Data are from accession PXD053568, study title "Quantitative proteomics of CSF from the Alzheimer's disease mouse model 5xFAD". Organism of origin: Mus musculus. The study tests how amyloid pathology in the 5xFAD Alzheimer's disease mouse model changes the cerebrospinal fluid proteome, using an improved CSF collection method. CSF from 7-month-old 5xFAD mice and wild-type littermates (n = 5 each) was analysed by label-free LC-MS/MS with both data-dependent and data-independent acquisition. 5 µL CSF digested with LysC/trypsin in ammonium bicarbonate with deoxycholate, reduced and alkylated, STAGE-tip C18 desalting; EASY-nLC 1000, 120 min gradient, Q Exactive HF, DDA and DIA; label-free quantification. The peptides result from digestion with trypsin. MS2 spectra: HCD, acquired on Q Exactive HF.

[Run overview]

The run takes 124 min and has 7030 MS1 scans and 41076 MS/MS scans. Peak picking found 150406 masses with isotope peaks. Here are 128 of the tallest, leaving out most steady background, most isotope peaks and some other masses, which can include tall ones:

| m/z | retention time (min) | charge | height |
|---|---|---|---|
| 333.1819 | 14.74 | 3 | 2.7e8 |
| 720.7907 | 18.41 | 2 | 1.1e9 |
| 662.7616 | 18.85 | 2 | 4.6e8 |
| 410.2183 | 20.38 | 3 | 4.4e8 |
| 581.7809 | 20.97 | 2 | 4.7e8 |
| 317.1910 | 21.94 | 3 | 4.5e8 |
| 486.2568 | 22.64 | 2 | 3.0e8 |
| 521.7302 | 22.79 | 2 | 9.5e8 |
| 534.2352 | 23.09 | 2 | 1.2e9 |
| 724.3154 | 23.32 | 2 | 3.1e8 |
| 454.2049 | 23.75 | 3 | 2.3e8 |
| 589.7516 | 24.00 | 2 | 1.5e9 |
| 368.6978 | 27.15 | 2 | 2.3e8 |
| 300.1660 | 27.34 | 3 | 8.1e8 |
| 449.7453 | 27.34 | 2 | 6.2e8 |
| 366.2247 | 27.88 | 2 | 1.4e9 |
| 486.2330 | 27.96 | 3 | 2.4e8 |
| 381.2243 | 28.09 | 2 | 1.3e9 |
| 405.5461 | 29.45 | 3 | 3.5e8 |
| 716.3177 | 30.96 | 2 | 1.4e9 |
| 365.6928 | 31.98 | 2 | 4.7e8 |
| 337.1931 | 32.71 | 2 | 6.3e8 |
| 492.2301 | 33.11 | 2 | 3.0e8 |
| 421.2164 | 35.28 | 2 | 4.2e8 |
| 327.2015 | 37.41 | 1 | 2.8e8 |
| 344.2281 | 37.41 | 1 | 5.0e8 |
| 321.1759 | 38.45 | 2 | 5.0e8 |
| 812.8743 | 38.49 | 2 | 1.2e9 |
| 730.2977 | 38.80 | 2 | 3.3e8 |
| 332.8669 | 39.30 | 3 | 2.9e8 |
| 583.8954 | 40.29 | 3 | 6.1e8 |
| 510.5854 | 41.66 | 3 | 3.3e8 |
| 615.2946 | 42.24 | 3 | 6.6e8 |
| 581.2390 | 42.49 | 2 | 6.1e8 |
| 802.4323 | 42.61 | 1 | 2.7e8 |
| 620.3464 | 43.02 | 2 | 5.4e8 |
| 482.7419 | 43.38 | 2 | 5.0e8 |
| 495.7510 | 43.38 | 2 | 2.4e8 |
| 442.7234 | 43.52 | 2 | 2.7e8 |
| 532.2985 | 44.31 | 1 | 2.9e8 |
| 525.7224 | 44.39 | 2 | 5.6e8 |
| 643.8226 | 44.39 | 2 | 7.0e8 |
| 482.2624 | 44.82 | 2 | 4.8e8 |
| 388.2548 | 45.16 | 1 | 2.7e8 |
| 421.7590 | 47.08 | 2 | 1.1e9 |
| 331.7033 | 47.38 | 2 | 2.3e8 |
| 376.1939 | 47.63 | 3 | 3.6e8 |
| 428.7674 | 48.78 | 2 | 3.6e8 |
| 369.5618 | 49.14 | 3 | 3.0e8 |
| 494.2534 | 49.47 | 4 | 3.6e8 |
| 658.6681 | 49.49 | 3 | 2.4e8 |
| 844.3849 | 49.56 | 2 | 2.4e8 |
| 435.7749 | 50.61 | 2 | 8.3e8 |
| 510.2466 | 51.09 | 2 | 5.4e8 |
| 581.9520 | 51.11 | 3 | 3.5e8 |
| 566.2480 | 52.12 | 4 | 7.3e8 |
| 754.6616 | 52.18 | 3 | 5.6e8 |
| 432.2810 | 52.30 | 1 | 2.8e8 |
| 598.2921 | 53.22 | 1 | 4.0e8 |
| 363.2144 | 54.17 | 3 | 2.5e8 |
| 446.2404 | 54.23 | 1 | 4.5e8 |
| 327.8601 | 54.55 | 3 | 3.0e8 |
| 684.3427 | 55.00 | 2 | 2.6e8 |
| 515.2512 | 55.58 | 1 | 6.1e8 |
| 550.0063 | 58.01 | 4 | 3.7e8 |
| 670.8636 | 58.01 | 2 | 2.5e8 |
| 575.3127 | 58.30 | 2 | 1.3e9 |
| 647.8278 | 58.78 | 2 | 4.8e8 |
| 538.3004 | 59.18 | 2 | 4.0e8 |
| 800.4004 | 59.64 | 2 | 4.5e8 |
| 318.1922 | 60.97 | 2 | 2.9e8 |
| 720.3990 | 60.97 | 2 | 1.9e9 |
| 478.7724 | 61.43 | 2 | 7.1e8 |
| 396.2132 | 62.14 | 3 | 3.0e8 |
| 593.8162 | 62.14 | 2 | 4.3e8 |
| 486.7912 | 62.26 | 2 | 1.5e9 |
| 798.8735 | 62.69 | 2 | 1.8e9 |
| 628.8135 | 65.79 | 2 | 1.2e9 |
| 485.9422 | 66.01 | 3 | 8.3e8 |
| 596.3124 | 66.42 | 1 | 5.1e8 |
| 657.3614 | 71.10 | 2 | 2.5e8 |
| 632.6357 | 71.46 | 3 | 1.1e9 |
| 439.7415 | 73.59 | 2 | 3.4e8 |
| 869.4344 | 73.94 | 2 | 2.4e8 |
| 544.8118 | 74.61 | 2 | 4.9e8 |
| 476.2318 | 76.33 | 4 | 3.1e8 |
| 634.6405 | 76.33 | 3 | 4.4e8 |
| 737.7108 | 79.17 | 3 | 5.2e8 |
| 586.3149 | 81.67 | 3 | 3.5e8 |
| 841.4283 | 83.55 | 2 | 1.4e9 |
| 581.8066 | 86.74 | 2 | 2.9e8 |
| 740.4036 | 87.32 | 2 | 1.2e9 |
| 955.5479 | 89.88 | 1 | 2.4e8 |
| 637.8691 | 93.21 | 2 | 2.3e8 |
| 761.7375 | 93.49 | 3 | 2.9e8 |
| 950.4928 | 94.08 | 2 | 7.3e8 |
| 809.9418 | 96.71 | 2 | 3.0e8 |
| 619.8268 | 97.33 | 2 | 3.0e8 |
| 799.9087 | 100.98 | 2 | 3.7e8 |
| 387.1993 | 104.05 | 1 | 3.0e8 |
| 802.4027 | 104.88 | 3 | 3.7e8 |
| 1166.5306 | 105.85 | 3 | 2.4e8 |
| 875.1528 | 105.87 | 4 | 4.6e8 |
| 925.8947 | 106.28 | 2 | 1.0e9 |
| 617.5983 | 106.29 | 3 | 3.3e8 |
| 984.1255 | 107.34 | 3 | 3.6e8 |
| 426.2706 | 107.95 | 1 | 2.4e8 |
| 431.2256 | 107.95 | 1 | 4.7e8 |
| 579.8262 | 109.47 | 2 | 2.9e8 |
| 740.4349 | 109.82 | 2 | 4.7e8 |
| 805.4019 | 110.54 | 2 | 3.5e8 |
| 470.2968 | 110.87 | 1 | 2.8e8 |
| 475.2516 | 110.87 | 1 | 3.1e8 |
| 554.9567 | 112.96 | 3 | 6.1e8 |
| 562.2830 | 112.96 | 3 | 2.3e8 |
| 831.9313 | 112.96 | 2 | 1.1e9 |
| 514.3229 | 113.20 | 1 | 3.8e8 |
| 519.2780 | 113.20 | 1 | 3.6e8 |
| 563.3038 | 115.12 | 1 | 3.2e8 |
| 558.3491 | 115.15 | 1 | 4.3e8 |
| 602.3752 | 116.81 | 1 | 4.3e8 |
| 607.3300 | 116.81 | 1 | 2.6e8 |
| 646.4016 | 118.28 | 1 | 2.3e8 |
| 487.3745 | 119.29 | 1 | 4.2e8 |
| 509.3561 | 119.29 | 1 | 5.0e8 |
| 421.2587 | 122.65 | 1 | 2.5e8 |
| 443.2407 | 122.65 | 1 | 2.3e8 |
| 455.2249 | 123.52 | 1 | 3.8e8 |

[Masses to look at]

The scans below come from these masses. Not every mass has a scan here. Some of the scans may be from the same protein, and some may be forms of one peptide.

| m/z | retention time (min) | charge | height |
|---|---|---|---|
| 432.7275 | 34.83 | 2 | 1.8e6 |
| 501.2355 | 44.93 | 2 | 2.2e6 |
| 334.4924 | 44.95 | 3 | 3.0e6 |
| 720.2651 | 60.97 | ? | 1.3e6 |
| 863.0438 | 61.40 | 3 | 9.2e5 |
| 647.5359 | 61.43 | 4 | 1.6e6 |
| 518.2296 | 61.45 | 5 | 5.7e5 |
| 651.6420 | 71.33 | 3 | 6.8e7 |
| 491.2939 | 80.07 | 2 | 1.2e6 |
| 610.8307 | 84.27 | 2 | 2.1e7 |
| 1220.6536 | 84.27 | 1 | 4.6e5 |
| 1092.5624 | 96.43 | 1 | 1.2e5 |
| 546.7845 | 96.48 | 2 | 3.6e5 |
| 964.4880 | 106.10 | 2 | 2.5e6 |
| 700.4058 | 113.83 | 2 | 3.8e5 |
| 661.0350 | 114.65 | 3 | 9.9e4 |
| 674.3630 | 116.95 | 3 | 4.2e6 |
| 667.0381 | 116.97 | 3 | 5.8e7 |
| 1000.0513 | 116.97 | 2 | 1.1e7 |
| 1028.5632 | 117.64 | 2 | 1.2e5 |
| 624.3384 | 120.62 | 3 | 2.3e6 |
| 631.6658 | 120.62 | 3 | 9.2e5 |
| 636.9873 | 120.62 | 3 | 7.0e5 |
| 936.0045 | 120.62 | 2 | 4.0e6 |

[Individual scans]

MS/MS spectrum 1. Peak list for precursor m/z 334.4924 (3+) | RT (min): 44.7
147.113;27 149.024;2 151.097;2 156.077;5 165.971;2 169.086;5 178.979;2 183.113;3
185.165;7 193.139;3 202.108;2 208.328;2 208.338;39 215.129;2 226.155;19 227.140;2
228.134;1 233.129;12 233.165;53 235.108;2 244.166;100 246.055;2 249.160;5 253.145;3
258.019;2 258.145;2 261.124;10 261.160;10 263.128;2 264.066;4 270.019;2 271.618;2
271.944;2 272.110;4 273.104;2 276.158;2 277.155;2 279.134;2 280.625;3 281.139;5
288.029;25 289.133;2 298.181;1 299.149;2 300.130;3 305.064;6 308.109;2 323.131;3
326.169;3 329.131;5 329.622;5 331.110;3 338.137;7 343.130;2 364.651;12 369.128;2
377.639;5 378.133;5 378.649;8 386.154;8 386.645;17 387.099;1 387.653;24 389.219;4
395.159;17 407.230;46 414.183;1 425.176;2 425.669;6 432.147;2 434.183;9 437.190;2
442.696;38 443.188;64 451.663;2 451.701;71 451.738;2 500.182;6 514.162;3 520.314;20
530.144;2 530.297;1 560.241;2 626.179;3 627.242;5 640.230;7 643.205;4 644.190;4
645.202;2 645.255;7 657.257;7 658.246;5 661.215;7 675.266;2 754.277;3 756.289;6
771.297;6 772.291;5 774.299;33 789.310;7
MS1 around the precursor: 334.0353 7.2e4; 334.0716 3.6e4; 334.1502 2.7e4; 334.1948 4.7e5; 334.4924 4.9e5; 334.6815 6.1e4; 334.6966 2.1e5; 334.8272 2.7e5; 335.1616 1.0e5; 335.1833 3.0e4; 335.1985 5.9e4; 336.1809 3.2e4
Peptide call: unassigned

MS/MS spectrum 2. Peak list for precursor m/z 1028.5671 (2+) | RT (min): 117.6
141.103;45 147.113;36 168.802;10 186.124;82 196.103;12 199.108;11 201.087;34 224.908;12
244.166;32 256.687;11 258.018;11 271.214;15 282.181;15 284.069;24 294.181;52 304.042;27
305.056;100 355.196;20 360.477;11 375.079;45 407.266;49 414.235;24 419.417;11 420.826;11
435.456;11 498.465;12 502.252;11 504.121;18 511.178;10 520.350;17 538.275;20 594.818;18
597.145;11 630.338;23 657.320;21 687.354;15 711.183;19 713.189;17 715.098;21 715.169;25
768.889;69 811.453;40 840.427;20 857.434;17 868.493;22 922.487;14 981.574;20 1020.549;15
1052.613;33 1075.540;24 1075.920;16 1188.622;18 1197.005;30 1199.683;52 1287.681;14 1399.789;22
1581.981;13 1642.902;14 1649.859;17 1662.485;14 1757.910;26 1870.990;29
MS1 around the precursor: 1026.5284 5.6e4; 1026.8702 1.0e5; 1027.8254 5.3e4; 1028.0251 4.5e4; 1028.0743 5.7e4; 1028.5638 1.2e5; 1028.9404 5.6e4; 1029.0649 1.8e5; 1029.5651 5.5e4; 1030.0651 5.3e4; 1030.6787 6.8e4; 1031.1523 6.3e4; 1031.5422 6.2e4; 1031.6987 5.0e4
Peptide call: K(cam)LDQDTVFALANYILFK [0.70]; (cam)-KLDQDTVFALANYILFK [0.15]
Source protein: Alpha-1-antitrypsin 1-3 (Serpina1c, Q00896) (or a close relative)
Peak labels under the best match: y_1 = 147.113, a_2 = 271.214, b_2-NH3 = 282.181, y_2 = 294.181, y_3 = 407.266, b_3 = 414.235, y_4 = 520.350, b_9²⁺ = 538.275, b_10²⁺ = 594.818, b_11²⁺ = 630.338, b_5 = 657.320, b_12²⁺ = 687.354, b_13²⁺ = 768.889, b_7 = 857.434, y_7 = 868.493, y_8 = 981.574, y_9 = 1052.613, b_9 = 1075.540, b_10 = 1188.622, y_10 = 1199.683, y_12 = 1399.789, y_14 = 1642.902, b_14 = 1649.859, y_15 = 1757.910, y_16 = 1870.990

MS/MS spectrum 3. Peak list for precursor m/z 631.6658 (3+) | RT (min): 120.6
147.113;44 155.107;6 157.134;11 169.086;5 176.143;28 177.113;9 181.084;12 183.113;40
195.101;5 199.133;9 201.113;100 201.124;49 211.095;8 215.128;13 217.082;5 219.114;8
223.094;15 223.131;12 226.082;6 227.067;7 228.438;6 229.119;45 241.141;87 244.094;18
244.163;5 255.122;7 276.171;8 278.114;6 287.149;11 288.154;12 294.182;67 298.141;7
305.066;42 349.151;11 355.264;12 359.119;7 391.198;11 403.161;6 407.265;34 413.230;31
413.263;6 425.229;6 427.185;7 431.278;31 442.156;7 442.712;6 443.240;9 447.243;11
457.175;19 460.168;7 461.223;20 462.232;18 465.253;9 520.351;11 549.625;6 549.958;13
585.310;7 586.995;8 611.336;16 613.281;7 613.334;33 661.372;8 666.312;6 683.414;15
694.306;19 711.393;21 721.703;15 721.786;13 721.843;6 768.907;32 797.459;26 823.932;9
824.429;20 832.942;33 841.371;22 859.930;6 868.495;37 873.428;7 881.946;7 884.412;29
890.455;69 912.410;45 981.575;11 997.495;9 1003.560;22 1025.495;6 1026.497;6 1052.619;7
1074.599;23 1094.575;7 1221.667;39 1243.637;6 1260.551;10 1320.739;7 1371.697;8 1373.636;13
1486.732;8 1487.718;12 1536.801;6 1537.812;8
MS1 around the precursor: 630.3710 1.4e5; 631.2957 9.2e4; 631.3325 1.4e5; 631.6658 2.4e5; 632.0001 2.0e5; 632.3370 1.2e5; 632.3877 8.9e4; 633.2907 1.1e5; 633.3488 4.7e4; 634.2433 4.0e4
Peptide call: none found

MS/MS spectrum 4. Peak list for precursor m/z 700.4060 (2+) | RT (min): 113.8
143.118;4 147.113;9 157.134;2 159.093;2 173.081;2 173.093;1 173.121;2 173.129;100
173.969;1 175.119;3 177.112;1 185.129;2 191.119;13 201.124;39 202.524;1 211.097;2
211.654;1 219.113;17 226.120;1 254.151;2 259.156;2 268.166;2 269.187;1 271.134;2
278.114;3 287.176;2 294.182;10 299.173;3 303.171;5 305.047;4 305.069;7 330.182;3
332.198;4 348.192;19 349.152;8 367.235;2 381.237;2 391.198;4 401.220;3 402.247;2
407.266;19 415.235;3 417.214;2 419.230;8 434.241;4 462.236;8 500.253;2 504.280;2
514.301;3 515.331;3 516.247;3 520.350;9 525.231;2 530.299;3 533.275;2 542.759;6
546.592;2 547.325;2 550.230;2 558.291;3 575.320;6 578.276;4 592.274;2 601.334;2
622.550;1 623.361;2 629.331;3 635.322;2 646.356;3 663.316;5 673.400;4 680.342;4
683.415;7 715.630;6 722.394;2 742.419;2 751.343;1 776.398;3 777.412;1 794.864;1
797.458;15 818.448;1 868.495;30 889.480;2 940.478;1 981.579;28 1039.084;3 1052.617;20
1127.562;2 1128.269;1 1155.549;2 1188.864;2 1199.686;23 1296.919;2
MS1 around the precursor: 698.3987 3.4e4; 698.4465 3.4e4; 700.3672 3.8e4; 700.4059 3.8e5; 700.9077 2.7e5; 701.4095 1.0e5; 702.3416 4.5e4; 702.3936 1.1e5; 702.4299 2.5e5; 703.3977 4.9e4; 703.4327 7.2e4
Peptide call: TVFALANYILFK [0.99]
Source protein: Alpha-1-antitrypsin 1-3 (Serpina1c, Q00896) (or a close relative)
Peak labels: y_1 = 147.113, int AL-CO = 157.134, a_2 = 173.129, int AL = 185.129, int FA-CO = 191.119, b_2 = 201.124, int FA = 219.113, int NY = 278.114, y_2 = 294.182, int LAN = 299.173, b_3-H2O = 330.182, int FAL = 332.198, b_3 = 348.192, int ANY = 349.152, int NYI = 391.198, b_4-H2O = 401.220, y_3 = 407.266, b_4 = 419.230, int LANY = 462.236, int NYIL = 504.280, b_5-H2O = 514.301, y_4 = 520.350, y_5 = 683.415, y_6 = 797.458, y_7 = 868.495, y_8 = 981.579, y_9 = 1052.617, y_10 = 1199.686

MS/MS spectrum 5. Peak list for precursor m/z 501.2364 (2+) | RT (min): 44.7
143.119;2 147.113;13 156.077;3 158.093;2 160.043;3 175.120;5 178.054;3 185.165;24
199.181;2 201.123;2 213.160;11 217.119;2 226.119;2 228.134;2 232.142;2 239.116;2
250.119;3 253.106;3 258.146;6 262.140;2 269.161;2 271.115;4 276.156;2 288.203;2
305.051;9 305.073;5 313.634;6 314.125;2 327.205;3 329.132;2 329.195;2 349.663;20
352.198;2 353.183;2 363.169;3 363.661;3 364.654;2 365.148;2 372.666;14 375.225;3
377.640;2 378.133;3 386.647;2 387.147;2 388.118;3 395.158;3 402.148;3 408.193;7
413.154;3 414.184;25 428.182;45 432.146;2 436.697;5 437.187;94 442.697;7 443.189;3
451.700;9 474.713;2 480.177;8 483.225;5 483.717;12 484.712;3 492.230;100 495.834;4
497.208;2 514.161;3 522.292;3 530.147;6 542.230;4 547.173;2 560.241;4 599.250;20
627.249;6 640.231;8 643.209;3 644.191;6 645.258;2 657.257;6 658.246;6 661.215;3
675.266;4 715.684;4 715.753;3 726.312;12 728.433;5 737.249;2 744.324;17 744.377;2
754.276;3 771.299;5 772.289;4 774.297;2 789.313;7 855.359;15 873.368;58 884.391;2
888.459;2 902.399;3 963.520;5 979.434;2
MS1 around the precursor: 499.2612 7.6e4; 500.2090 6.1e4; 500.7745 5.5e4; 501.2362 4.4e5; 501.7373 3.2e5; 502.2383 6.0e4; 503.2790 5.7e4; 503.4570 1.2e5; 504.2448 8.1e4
Peptide call: VINDFVEK with a calcium ion in place of two protons (+37.947 Da); the site is not settled [0.90]
Source protein: Alpha-1-antitrypsin 1-3 (Serpina1c, Q00896) (or a close relative)
Peak labels: y_1 = 147.113, a_2 = 185.165, b_2 = 213.160, y_2-H2O = 258.146, y_2 = 276.156, b_3 = 327.205, y_5-H2O²⁺ = 329.132, y_3 = 375.225, y_6-NH3²⁺ = 386.647, y_6²⁺ = 395.158, y_7-H2O²⁺ = 442.697, y_7-NH3²⁺ = 443.189, y_7²⁺ = 451.700, b_4 = 480.177, precursor-H2O²⁺ = 492.230, int ND(ca)FV = 514.161, y_4 = 522.292, a_5 = 599.250, b_5 = 627.249, y_5-H2O = 657.257, y_5-NH3 = 658.246, y_5 = 675.266, b_6 = 726.312, y_6-H2O = 771.299, y_6-NH3 = 772.289, y_6 = 789.313, b_7 = 855.359, y_7-H2O = 884.391, y_7 = 902.399

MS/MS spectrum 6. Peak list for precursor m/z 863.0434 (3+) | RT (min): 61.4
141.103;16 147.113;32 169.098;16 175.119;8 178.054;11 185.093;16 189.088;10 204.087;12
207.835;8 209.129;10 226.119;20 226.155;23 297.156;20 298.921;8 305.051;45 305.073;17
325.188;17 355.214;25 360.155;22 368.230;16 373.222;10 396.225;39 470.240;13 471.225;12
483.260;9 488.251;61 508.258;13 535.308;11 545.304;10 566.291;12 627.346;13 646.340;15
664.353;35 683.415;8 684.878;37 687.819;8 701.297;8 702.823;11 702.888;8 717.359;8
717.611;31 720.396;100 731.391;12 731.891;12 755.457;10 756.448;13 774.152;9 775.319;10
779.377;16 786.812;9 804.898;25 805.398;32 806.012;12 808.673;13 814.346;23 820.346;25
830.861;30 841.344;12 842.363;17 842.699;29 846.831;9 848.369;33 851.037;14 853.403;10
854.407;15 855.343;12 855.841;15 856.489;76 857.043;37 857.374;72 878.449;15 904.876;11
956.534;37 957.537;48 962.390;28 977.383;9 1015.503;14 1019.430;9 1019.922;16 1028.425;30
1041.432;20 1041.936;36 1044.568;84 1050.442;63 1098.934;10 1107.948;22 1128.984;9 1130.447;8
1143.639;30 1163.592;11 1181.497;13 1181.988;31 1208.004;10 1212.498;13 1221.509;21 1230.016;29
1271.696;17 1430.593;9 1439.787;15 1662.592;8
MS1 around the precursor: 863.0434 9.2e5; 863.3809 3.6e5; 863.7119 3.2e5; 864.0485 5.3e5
Peptide call: KPFDPENTEEAEFHVDESTTVK plus a calcium ion in place of two protons (+37.947 Da), site not determined [0.40]
Source protein: Alpha-1-antitrypsin 1-3 (Serpina1c, Q00896) (or a close relative), if the peptide is right
Peak labels: y_1 = 147.113, b_2-NH3 = 209.129, b_2 = 226.155, b_3-H2O = 355.214, int PFD = 360.155, b_3 = 373.222, b_4-H2O = 470.240, b_4-NH3 = 471.225, b_4 = 488.251, y_9²⁺ = 508.258, y_5 = 535.308, y_6-H2O = 646.340, y_6 = 664.353, y_7 = 779.377, b_13²⁺ = 786.812, y_21³⁺ = 820.346, b_14-NH3²⁺ = 846.831, b_14²⁺ = 855.343, b_14²⁺ 13C = 855.841, precursor-H2O³⁺ = 857.043, precursor-NH3³⁺ = 857.374, y_8 = 878.449, b_15²⁺ = 904.876, b_16²⁺ = 962.390, y_9 = 1015.503, y_18-H2O²⁺ = 1041.432, y_18-NH3²⁺ = 1041.936, y_18²⁺ = 1050.442, y_19²⁺ = 1107.948, y_20²⁺ = 1181.497, b_21-NH3²⁺ = 1212.498, y_21-NH3²⁺ = 1221.509, y_21²⁺ = 1230.016

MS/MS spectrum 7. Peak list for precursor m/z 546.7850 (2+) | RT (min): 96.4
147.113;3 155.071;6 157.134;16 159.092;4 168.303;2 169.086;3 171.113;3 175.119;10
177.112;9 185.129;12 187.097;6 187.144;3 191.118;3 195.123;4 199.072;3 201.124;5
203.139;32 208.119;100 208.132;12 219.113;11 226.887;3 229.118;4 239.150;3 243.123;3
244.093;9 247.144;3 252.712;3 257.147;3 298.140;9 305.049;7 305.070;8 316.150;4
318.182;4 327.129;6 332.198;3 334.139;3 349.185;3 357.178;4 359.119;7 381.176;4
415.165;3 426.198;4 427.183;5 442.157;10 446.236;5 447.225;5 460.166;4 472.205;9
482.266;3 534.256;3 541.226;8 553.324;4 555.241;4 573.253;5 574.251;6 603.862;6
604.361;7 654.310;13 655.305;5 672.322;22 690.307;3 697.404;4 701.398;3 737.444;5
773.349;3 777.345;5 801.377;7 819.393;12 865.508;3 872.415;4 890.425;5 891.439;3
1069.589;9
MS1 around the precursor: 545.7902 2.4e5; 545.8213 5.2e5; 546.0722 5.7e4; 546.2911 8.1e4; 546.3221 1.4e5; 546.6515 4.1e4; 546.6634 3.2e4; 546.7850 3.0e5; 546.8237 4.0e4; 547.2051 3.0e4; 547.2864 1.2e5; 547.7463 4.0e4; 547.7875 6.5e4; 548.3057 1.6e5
Peptide call: LDQDTVFALA [0.99]
Source protein: Alpha-1-antitrypsin 1-3 (Serpina1c, Q00896) (or a close relative)
Peak labels: y_2-H2O = 185.129, a_2 = 201.124, y_2 = 203.139, b_2 = 229.118, int DTV-H2O = 298.140, int DTV = 316.150, int VFA = 318.182, int FAL = 332.198, b_3 = 357.178, int DQD = 359.119, int DQDT = 460.166, b_4 = 472.205, b_5-H2O = 555.241, b_5 = 573.253, b_6-H2O = 654.310, b_6 = 672.322, b_7-H2O = 801.377, b_7 = 819.393, b_8-H2O = 872.415, b_8 = 890.425

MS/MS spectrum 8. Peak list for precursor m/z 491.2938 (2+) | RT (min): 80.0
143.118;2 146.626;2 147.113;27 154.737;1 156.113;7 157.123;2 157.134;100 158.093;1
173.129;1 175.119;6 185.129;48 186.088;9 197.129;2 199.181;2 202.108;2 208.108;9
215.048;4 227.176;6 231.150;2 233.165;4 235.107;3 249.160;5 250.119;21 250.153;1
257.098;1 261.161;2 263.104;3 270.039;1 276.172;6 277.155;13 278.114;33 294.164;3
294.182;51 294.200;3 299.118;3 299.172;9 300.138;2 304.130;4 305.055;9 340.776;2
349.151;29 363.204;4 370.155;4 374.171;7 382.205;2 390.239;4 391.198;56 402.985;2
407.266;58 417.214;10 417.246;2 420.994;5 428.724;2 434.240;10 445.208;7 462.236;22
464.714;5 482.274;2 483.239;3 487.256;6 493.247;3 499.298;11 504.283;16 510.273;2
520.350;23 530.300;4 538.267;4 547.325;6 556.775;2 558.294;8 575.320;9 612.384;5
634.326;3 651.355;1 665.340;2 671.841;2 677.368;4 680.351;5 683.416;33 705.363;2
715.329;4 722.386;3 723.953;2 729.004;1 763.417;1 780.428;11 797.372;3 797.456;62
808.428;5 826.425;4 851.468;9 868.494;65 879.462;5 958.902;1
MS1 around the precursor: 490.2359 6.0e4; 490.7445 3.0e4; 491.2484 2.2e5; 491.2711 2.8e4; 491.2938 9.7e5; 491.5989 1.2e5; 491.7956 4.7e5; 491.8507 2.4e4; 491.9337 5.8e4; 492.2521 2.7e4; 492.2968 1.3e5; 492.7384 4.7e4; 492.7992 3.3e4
Relative to scan 4, the neutral mass is about 418.22 Da lighter. Shared peaks include that scan's y_1, y_2, y_3, y_4, y_5, y_6 and y_7.
Peptide call: LANYILFK [0.99]
Source protein: Alpha-1-antitrypsin 1-3 (Serpina1c, Q00896) (or a close relative)
Peak labels: y_1 = 147.113, a_2 = 157.134, int AN-CO = 158.093, b_2 = 185.129, int AN = 186.088, int IL-CO = 199.181, int IL = 227.176, int LF-CO = 233.165, int NY-CO = 250.119, int LF = 261.161, y_2-H2O = 276.172, y_2-NH3 = 277.155, int NY = 278.114, y_2 = 294.182, b_3 = 299.172, int ANY = 349.151, y_3-NH3 = 390.239, int NYI = 391.198, y_3 = 407.266, a_4 = 434.240, b_4-NH3 = 445.208, b_4 = 462.236, int NYIL = 504.283, y_4 = 520.350, a_5 = 547.325, b_5-NH3 = 558.294, b_5 = 575.320, y_5 = 683.416, y_6-NH3 = 780.428, y_6 = 797.456, y_7-NH3 = 851.468, y_7 = 868.494

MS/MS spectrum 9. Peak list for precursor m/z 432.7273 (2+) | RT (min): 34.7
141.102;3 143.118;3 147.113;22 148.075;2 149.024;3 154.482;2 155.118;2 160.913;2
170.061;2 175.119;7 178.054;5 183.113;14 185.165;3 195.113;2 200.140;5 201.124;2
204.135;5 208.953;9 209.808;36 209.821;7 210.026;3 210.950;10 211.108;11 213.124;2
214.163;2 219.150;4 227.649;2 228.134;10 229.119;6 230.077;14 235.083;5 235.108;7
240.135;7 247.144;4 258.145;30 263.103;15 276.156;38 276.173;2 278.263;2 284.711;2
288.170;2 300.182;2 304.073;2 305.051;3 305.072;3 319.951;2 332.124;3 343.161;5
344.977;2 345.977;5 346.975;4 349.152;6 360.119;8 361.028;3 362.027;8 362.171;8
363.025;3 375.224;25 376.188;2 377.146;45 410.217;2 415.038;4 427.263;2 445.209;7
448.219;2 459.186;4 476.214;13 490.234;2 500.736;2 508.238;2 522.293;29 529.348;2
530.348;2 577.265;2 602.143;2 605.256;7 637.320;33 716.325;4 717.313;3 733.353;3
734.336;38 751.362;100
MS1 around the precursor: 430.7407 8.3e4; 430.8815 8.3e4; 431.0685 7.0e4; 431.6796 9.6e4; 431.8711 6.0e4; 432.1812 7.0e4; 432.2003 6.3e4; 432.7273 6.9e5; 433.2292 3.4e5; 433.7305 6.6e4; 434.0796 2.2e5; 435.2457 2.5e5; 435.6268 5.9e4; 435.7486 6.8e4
Against scan 5, the neutral mass is about 137.02 Da lighter. Shared peaks include scan 5's y_1, y_2, y_3 and y_4. Moved by the same mass: scan 5's b_4 to 343.161 (b_3 here), b_5 to 490.234 (b_4 here).
Peptide call: INDFVEK [0.99]
Source protein: Alpha-1-antitrypsin 1-3 (Serpina1c, Q00896) (or a close relative)
Peak labels: y_1 = 147.113, a_2 = 200.140, int VE-CO = 201.124, b_2-NH3 = 211.108, int FV-CO = 219.150, b_2 = 228.134, int VE = 229.119, int ND = 230.077, int DF-CO = 235.108, int FV = 247.144, y_2-H2O = 258.145, int DF = 263.103, y_2 = 276.156, b_3 = 343.161, int DFV = 362.171, y_3 = 375.224, y_6²⁺ = 376.188, int NDF = 377.146, int NDFV = 476.214, b_4 = 490.234, y_4 = 522.293, y_5 = 637.320, y_6-H2O = 733.353, y_6-NH3 = 734.336, y_6 = 751.362

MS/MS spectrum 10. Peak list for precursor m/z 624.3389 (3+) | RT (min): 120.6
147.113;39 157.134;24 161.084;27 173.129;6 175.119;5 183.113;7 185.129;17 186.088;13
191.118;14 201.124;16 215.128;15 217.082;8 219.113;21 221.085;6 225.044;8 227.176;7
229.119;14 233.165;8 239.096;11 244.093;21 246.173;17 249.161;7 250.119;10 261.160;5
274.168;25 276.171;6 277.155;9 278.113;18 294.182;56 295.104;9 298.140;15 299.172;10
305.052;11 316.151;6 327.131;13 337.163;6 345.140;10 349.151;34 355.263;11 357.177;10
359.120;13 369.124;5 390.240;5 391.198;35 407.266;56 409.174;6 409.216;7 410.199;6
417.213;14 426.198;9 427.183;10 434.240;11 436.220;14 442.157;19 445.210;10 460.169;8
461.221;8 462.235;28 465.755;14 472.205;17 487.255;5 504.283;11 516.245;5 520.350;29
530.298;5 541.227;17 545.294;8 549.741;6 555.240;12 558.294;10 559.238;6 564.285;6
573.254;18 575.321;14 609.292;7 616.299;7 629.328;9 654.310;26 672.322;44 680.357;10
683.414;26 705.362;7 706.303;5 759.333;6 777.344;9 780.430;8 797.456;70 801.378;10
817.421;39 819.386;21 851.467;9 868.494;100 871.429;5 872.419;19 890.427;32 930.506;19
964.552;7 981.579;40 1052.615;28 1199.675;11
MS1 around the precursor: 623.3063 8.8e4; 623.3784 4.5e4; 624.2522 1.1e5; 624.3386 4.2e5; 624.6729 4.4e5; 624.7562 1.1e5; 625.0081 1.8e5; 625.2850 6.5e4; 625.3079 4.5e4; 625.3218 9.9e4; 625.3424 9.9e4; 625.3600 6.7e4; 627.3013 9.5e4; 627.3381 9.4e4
Against scan 4, this peptide measures about 471.20 Da heavier. Shared peaks include scan 4's y_3, y_4, y_5, y_6, y_7, y_8, y_9 and y_10. Shifted by that mass: scan 4's b_2 to 672.322 (b_6 here), b_3 to 819.386 (b_7 here), b_4 to 890.427 (b_8 here).
Peptide call: LDQDTVFALANYILFK [0.99]
Source protein: Alpha-1-antitrypsin 1-3 (Serpina1c, Q00896) (or a close relative)
Peak labels: y_1 = 147.113, int AL-CO = 157.134, int AL = 185.129, int AN = 186.088, int FA-CO = 191.118, a_2 = 201.124, int DT = 217.082, int FA = 219.113, int IL = 227.176, b_2 = 229.119, int LF-CO = 233.165, int DQ = 244.093, int NY-CO = 250.119, int LF = 261.160, y_2-H2O = 276.171, y_2-NH3 = 277.155, int NY = 278.113, y_2 = 294.182, int DTV-H2O = 298.140, int LAN = 299.172, int DTV = 316.151, int QDT-H2O = 327.131, int QDT = 345.140, int ANY = 349.151, b_3 = 357.177, int DQD = 359.120, y_3-NH3 = 390.240, int NYI = 391.198, y_3 = 407.266, int DQDT = 460.169, int LANY = 462.235, b_4 = 472.205, int NYIL = 504.283, y_4 = 520.350, b_5-H2O = 555.240, b_5 = 573.254, b_6-H2O = 654.310, b_6 = 672.322, y_5 = 683.414, y_6-NH3 = 780.430, y_6 = 797.456, b_7-H2O = 801.378, b_7 = 819.386, y_7-NH3 = 851.467, y_7 = 868.494, b_8-H2O = 872.419, b_8 = 890.427, y_8-NH3 = 964.552, y_8 = 981.579, y_9 = 1052.615, y_10 = 1199.675

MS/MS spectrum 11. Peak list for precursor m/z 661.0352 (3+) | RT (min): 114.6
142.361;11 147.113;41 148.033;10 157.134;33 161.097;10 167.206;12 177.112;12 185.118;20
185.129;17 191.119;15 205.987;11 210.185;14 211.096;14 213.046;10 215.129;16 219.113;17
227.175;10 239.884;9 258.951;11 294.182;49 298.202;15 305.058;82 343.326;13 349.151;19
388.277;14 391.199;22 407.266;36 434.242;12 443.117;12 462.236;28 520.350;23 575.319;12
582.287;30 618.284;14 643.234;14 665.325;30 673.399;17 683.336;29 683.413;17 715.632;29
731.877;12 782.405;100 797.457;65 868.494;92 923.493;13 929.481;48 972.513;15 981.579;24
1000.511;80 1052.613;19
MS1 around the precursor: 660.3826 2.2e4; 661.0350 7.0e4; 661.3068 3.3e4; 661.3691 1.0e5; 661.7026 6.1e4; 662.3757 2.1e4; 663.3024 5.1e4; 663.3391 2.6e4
Peptide call: KLD(-h2o)QDTVFALANYILFK [0.45]; KLDQD(-h2o)TVFALANYILFK [0.45]
Source protein: Alpha-1-antitrypsin 1-3 (Serpina1c, Q00896) (or a close relative)
Peak labels under the best match: y_1 = 147.113, int AL-CO = 157.134, b_3-H2O²⁺ = 161.097, int AL = 185.129, int FA-CO = 191.119, int FA = 219.113, int IL = 227.175, y_2 = 294.182, int ANY = 349.151, int NYI = 391.199, y_3 = 407.266, int LANY = 462.236, y_4 = 520.350, b_5 = 582.287, b_6-H2O = 665.325, b_6 = 683.336, y_5 = 683.413, b_7 = 782.405, y_6 = 797.457, y_7 = 868.494, b_8 = 929.481, a_9 = 972.513, y_8 = 981.579, b_9 = 1000.511, y_9 = 1052.613

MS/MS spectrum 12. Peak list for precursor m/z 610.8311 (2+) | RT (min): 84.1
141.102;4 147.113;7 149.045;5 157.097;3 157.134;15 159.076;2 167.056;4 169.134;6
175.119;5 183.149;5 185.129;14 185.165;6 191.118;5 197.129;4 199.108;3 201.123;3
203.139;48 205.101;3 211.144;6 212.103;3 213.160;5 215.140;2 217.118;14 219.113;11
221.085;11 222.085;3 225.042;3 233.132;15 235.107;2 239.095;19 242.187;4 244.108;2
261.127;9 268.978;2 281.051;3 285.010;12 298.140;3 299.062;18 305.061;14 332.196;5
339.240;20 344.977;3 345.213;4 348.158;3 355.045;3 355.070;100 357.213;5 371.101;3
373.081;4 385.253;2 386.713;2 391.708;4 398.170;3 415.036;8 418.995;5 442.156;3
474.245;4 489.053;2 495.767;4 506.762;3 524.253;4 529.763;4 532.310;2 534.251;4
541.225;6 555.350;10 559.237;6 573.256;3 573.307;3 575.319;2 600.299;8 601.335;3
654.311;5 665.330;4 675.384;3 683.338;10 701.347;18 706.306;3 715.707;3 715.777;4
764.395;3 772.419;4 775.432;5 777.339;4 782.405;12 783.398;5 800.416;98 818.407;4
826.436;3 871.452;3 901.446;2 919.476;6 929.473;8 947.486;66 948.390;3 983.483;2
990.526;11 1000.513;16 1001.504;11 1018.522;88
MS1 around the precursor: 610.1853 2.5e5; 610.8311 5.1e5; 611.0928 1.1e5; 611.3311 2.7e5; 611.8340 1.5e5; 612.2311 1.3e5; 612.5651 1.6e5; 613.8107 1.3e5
Relative to scan 7, the neutral mass is about 128.09 Da heavier. Recurring here: that scan's y_2. Moved by the same mass: that scan's b_2 to 357.213 (b_3 here), b_4 to 600.299 (b_5 here), b_5 to 701.347 (b_6 here), b_6 to 800.416 (b_7 here), b_7 to 947.486 (b_8 here).
Peptide call: KLDQDTVFALA [0.99]
Source protein: Alpha-1-antitrypsin 1-3 (Serpina1c, Q00896) (or a close relative)
Peak labels: y_2-H2O = 185.129, int FA-CO = 191.118, int TV = 201.123, y_2 = 203.139, int FA = 219.113, b_2 = 242.187, int FAL = 332.196, b_3 = 357.213, b_7-H2O²⁺ = 391.708, b_8²⁺ = 474.245, b_5 = 600.299, b_6-H2O = 683.338, b_6 = 701.347, a_7 = 772.419, b_7-H2O = 782.405, b_7 = 800.416, b_8-H2O = 929.473, b_8 = 947.486, a_9 = 990.526, b_9-H2O = 1000.513, b_9-NH3 = 1001.504, b_9 = 1018.522

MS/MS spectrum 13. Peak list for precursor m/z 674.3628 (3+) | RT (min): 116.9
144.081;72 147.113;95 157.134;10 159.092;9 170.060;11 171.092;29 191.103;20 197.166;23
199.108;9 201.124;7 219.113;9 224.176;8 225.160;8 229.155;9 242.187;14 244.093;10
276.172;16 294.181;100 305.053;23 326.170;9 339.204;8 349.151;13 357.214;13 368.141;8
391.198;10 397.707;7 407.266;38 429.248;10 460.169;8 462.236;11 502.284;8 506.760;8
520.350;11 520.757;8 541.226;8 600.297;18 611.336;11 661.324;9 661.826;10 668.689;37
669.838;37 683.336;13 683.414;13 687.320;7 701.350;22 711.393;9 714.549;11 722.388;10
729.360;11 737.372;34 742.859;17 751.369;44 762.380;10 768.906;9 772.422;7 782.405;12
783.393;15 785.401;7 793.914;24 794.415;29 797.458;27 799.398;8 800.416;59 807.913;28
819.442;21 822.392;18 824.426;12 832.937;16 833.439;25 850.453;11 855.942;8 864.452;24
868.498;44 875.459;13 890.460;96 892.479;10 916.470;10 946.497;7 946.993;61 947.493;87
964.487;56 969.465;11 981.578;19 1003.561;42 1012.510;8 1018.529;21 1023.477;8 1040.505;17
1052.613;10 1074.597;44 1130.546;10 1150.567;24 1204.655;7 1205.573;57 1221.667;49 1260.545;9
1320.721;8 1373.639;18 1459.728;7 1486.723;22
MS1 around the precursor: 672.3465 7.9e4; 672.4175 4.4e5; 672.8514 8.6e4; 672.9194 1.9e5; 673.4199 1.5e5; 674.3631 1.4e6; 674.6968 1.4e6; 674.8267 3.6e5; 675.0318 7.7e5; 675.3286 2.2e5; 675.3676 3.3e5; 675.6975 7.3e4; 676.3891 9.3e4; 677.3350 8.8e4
Peptide call: no confident match

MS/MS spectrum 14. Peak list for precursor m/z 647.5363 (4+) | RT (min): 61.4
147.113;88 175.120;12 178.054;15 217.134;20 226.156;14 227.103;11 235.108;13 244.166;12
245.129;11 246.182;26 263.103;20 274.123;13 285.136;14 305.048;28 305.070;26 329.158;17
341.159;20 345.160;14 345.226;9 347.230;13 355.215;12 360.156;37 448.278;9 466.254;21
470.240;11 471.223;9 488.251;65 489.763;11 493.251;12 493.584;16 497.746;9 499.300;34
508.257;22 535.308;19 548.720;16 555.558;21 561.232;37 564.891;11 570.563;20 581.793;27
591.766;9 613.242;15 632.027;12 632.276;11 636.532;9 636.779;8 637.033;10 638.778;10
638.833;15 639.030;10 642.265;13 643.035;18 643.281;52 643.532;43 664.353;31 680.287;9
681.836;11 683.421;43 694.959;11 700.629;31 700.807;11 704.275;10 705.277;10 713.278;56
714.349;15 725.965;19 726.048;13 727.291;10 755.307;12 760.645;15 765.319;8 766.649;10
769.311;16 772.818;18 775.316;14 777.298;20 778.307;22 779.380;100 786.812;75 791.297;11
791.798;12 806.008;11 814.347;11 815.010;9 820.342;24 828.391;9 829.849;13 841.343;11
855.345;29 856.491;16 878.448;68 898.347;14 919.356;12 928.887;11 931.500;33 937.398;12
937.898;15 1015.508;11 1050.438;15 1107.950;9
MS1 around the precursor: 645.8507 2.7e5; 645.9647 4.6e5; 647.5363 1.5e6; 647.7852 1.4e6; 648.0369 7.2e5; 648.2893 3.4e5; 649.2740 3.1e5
Peptide call: KPFDPENTEEAEFHVDESTTVK + a calcium ion in place of two protons (+37.947 Da) (site open) [0.90]
Source protein: Alpha-1-antitrypsin 1-3 (Serpina1c, Q00896) (or a close relative)
Peak labels: y_1 = 147.113, int PF-CO = 217.134, b_2 = 226.156, int PE = 227.103, int FD-CO = 235.108, int PF = 245.129, y_2 = 246.182, int FD = 263.103, int FH = 285.136, a_3 = 345.226, y_3 = 347.230, b_3-H2O = 355.215, int PFD = 360.156, y_4 = 448.278, b_4-H2O = 470.240, b_4-NH3 = 471.223, b_4 = 488.251, y_9²⁺ = 508.257, y_5 = 535.308, b_14³⁺ = 570.563, y_10²⁺ = 581.793, b_10²⁺ = 613.242, precursor-H2O⁴⁺ = 643.035, precursor-NH3⁴⁺ = 643.281, precursor-NH3⁴⁺ 13C = 643.532, y_6 = 664.353, y_12²⁺ = 681.836, y_18³⁺ = 700.629, b_12-H2O²⁺ = 704.275, b_12²⁺ = 713.278, b_6 = 714.349, y_13²⁺ = 765.319, b_13-NH3²⁺ = 778.307, y_7 = 779.380, b_13²⁺ = 786.812, b_21³⁺ = 814.347, y_21³⁺ = 820.342, b_7 = 828.391, y_14²⁺ = 829.849, b_14²⁺ = 855.345, y_8 = 878.448, y_16-NH3²⁺ = 928.887, y_16²⁺ = 937.398, y_16²⁺ 13C = 937.898, y_9 = 1015.508, y_18²⁺ = 1050.438, y_19²⁺ = 1107.950

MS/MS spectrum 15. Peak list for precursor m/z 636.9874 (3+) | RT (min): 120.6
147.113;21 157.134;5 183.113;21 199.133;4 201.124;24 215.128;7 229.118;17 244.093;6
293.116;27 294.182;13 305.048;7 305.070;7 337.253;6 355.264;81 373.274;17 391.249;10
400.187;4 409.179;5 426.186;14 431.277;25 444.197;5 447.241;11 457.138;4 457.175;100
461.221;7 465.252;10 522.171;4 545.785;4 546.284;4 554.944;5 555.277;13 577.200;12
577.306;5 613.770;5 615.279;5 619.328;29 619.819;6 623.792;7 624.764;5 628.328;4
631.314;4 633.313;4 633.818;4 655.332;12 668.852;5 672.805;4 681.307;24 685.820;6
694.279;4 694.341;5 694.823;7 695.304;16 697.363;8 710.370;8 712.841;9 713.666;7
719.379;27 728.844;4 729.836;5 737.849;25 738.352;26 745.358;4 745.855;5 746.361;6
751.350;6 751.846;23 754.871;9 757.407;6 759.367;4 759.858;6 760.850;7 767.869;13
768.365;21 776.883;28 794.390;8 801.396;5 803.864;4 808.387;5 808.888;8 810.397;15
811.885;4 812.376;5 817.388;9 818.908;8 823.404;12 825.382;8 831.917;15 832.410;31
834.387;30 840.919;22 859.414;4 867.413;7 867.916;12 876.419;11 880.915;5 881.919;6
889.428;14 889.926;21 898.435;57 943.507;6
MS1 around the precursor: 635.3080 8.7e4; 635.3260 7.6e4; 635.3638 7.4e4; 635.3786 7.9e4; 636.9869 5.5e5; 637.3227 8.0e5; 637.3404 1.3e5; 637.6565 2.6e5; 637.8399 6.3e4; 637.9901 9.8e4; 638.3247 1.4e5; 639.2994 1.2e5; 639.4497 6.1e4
Peptide call: unidentified

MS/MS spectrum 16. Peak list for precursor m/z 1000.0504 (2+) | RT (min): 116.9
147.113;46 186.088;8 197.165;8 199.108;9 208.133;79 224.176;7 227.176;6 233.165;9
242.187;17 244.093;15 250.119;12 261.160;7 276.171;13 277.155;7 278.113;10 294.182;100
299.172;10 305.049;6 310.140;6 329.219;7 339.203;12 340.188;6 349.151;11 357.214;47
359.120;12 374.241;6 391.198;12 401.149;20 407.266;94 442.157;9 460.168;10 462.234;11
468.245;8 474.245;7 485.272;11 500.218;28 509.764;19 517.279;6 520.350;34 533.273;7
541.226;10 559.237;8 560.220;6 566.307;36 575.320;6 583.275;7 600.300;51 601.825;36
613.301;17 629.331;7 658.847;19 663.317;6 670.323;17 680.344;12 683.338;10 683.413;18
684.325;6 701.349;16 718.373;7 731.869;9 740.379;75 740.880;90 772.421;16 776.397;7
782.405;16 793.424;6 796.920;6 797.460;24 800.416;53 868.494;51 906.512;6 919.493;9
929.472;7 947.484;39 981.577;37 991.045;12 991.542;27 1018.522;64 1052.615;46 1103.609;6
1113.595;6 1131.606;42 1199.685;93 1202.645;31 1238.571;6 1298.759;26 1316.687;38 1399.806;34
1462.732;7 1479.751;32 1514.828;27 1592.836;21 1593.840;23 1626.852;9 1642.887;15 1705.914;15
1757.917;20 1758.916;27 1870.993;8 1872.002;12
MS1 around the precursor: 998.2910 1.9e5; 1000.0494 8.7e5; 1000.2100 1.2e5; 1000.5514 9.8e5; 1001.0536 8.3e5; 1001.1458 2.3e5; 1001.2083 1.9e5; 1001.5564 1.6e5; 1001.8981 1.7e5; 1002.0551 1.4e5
Relative to scan 10, the neutral mass is about 128.09 Da heavier. Shared peaks include that scan's y_3, y_4, y_5, y_6, y_7, y_8, y_9 and y_10. Moved by the same mass: scan 10's b_2 to 357.214 (b_3 here), b_3 to 485.272 (b_4 here), b_4 to 600.300 (b_5 here), b_5 to 701.349 (b_6 here), b_6 to 800.416 (b_7 here).
Peptide call: KLDQDTVFALANYILFK [0.99]
Source protein: Alpha-1-antitrypsin 1-3 (Serpina1c, Q00896) (or a close relative)
Peak labels: y_1 = 147.113, int AN = 186.088, b_2-H2O = 224.176, int IL = 227.176, int LF-CO = 233.165, b_2 = 242.187, int DQ = 244.093, int NY-CO = 250.119, int LF = 261.160, y_2-H2O = 276.171, y_2-NH3 = 277.155, int NY = 278.113, y_2 = 294.182, int LAN = 299.172, a_3 = 329.219, b_3-H2O = 339.203, b_3-NH3 = 340.188, int ANY = 349.151, b_3 = 357.214, int DQD = 359.120, int ILF = 374.241, int NYI = 391.198, y_3 = 407.266, int DQDT = 460.168, int LANY = 462.234, b_4-NH3 = 468.245, b_8²⁺ = 474.245, b_4 = 485.272, b_9²⁺ = 509.764, y_4 = 520.350, b_10²⁺ = 566.307, b_5-NH3 = 583.275, b_5 = 600.300, b_11²⁺ = 601.825, b_12²⁺ = 658.847, b_6-H2O = 683.338, y_5 = 683.413, b_6-NH3 = 684.325, b_6 = 701.349, b_13-NH3²⁺ = 731.869, b_13²⁺ = 740.379, b_13²⁺ 13C = 740.880, a_7 = 772.421, b_7-H2O = 782.405, b_14²⁺ = 796.920, y_6 = 797.460, b_7 = 800.416, y_7 = 868.494, a_8 = 919.493, b_8-H2O = 929.472, b_8 = 947.484, y_8 = 981.577, precursor-H2O²⁺ = 991.045, precursor-NH3²⁺ = 991.542, b_9 = 1018.522, y_9 = 1052.615, a_10 = 1103.609, b_10-H2O = 1113.595, b_10 = 1131.606, y_10 = 1199.685, b_11 = 1202.645, y_11 = 1298.759, b_12 = 1316.687, y_12 = 1399.806, b_13-NH3 = 1462.732, b_13 = 1479.751, y_13 = 1514.828, b_14 = 1592.836, b_14 13C = 1593.840, y_14 = 1642.887, b_15 = 1705.914, y_15 = 1757.917, y_15 13C = 1758.916, y_16 = 1870.993, y_16 13C = 1872.002

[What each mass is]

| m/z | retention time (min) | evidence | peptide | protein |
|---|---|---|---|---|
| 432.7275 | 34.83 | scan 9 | INDFVEK | Serpina1c (or a close relative) |
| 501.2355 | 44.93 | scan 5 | VINDFVEK, carrying a calcium ion in place of two protons (+37.947 Da) at an undetermined site | Serpina1c (or a close relative) |
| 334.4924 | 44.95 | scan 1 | unknown | - |
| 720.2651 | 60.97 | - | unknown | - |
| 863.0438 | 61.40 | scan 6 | KPFDPENTEEAEFHVDESTTVK, carrying a calcium ion in place of two protons (+37.947 Da) at an undetermined site (only a guess) | Serpina1c (or a close relative), if the peptide is right |
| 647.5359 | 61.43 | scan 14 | KPFDPENTEEAEFHVDESTTVK + a calcium ion in place of two protons (+37.947 Da) (site open) | Serpina1c (or a close relative) |
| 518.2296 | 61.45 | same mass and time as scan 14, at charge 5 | KPFDPENTEEAEFHVDESTTVK and a calcium ion in place of two protons (+37.947 Da), position not fixed by the fragments | Serpina1c (or a close relative) |
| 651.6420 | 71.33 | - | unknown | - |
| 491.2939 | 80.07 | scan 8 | LANYILFK | Serpina1c (or a close relative) |
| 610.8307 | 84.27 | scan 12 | KLDQDTVFALA | Serpina1c (or a close relative) |
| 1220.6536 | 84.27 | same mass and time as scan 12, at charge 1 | KLDQDTVFALA | Serpina1c (or a close relative) |
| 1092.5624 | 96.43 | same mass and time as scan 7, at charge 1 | LDQDTVFALA | Serpina1c (or a close relative) |
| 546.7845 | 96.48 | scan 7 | LDQDTVFALA | Serpina1c (or a close relative) |
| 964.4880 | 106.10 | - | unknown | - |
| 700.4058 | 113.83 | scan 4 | TVFALANYILFK | Serpina1c (or a close relative) |
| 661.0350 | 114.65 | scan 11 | KLD(-h2o)QDTVFALANYILFK (site uncertain) | Serpina1c (or a close relative) |
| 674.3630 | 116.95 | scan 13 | unknown | - |
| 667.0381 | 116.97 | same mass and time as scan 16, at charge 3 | KLDQDTVFALANYILFK | Serpina1c (or a close relative) |
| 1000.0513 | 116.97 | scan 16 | KLDQDTVFALANYILFK | Serpina1c (or a close relative) |
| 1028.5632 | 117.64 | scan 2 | K(cam)LDQDTVFALANYILFK (site uncertain) | Serpina1c (or a close relative) |
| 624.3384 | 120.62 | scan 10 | LDQDTVFALANYILFK | Serpina1c (or a close relative) |
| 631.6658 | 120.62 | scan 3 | unknown | - |
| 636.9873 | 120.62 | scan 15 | unknown | - |
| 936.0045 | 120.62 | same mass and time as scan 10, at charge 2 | LDQDTVFALANYILFK | Serpina1c (or a close relative) |

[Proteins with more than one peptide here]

- Scans 2, 4, 5, 7, 8, 9, 10, 11, 12, 14 and 16: 9 peptides of Alpha-1-antitrypsin 1-3 (Serpina1c, Q00896). These scans cover residues 174-181, 193-209 and 214-235 of its 412 residues. Each could also come from a close relative. Scan 6 may belong here too.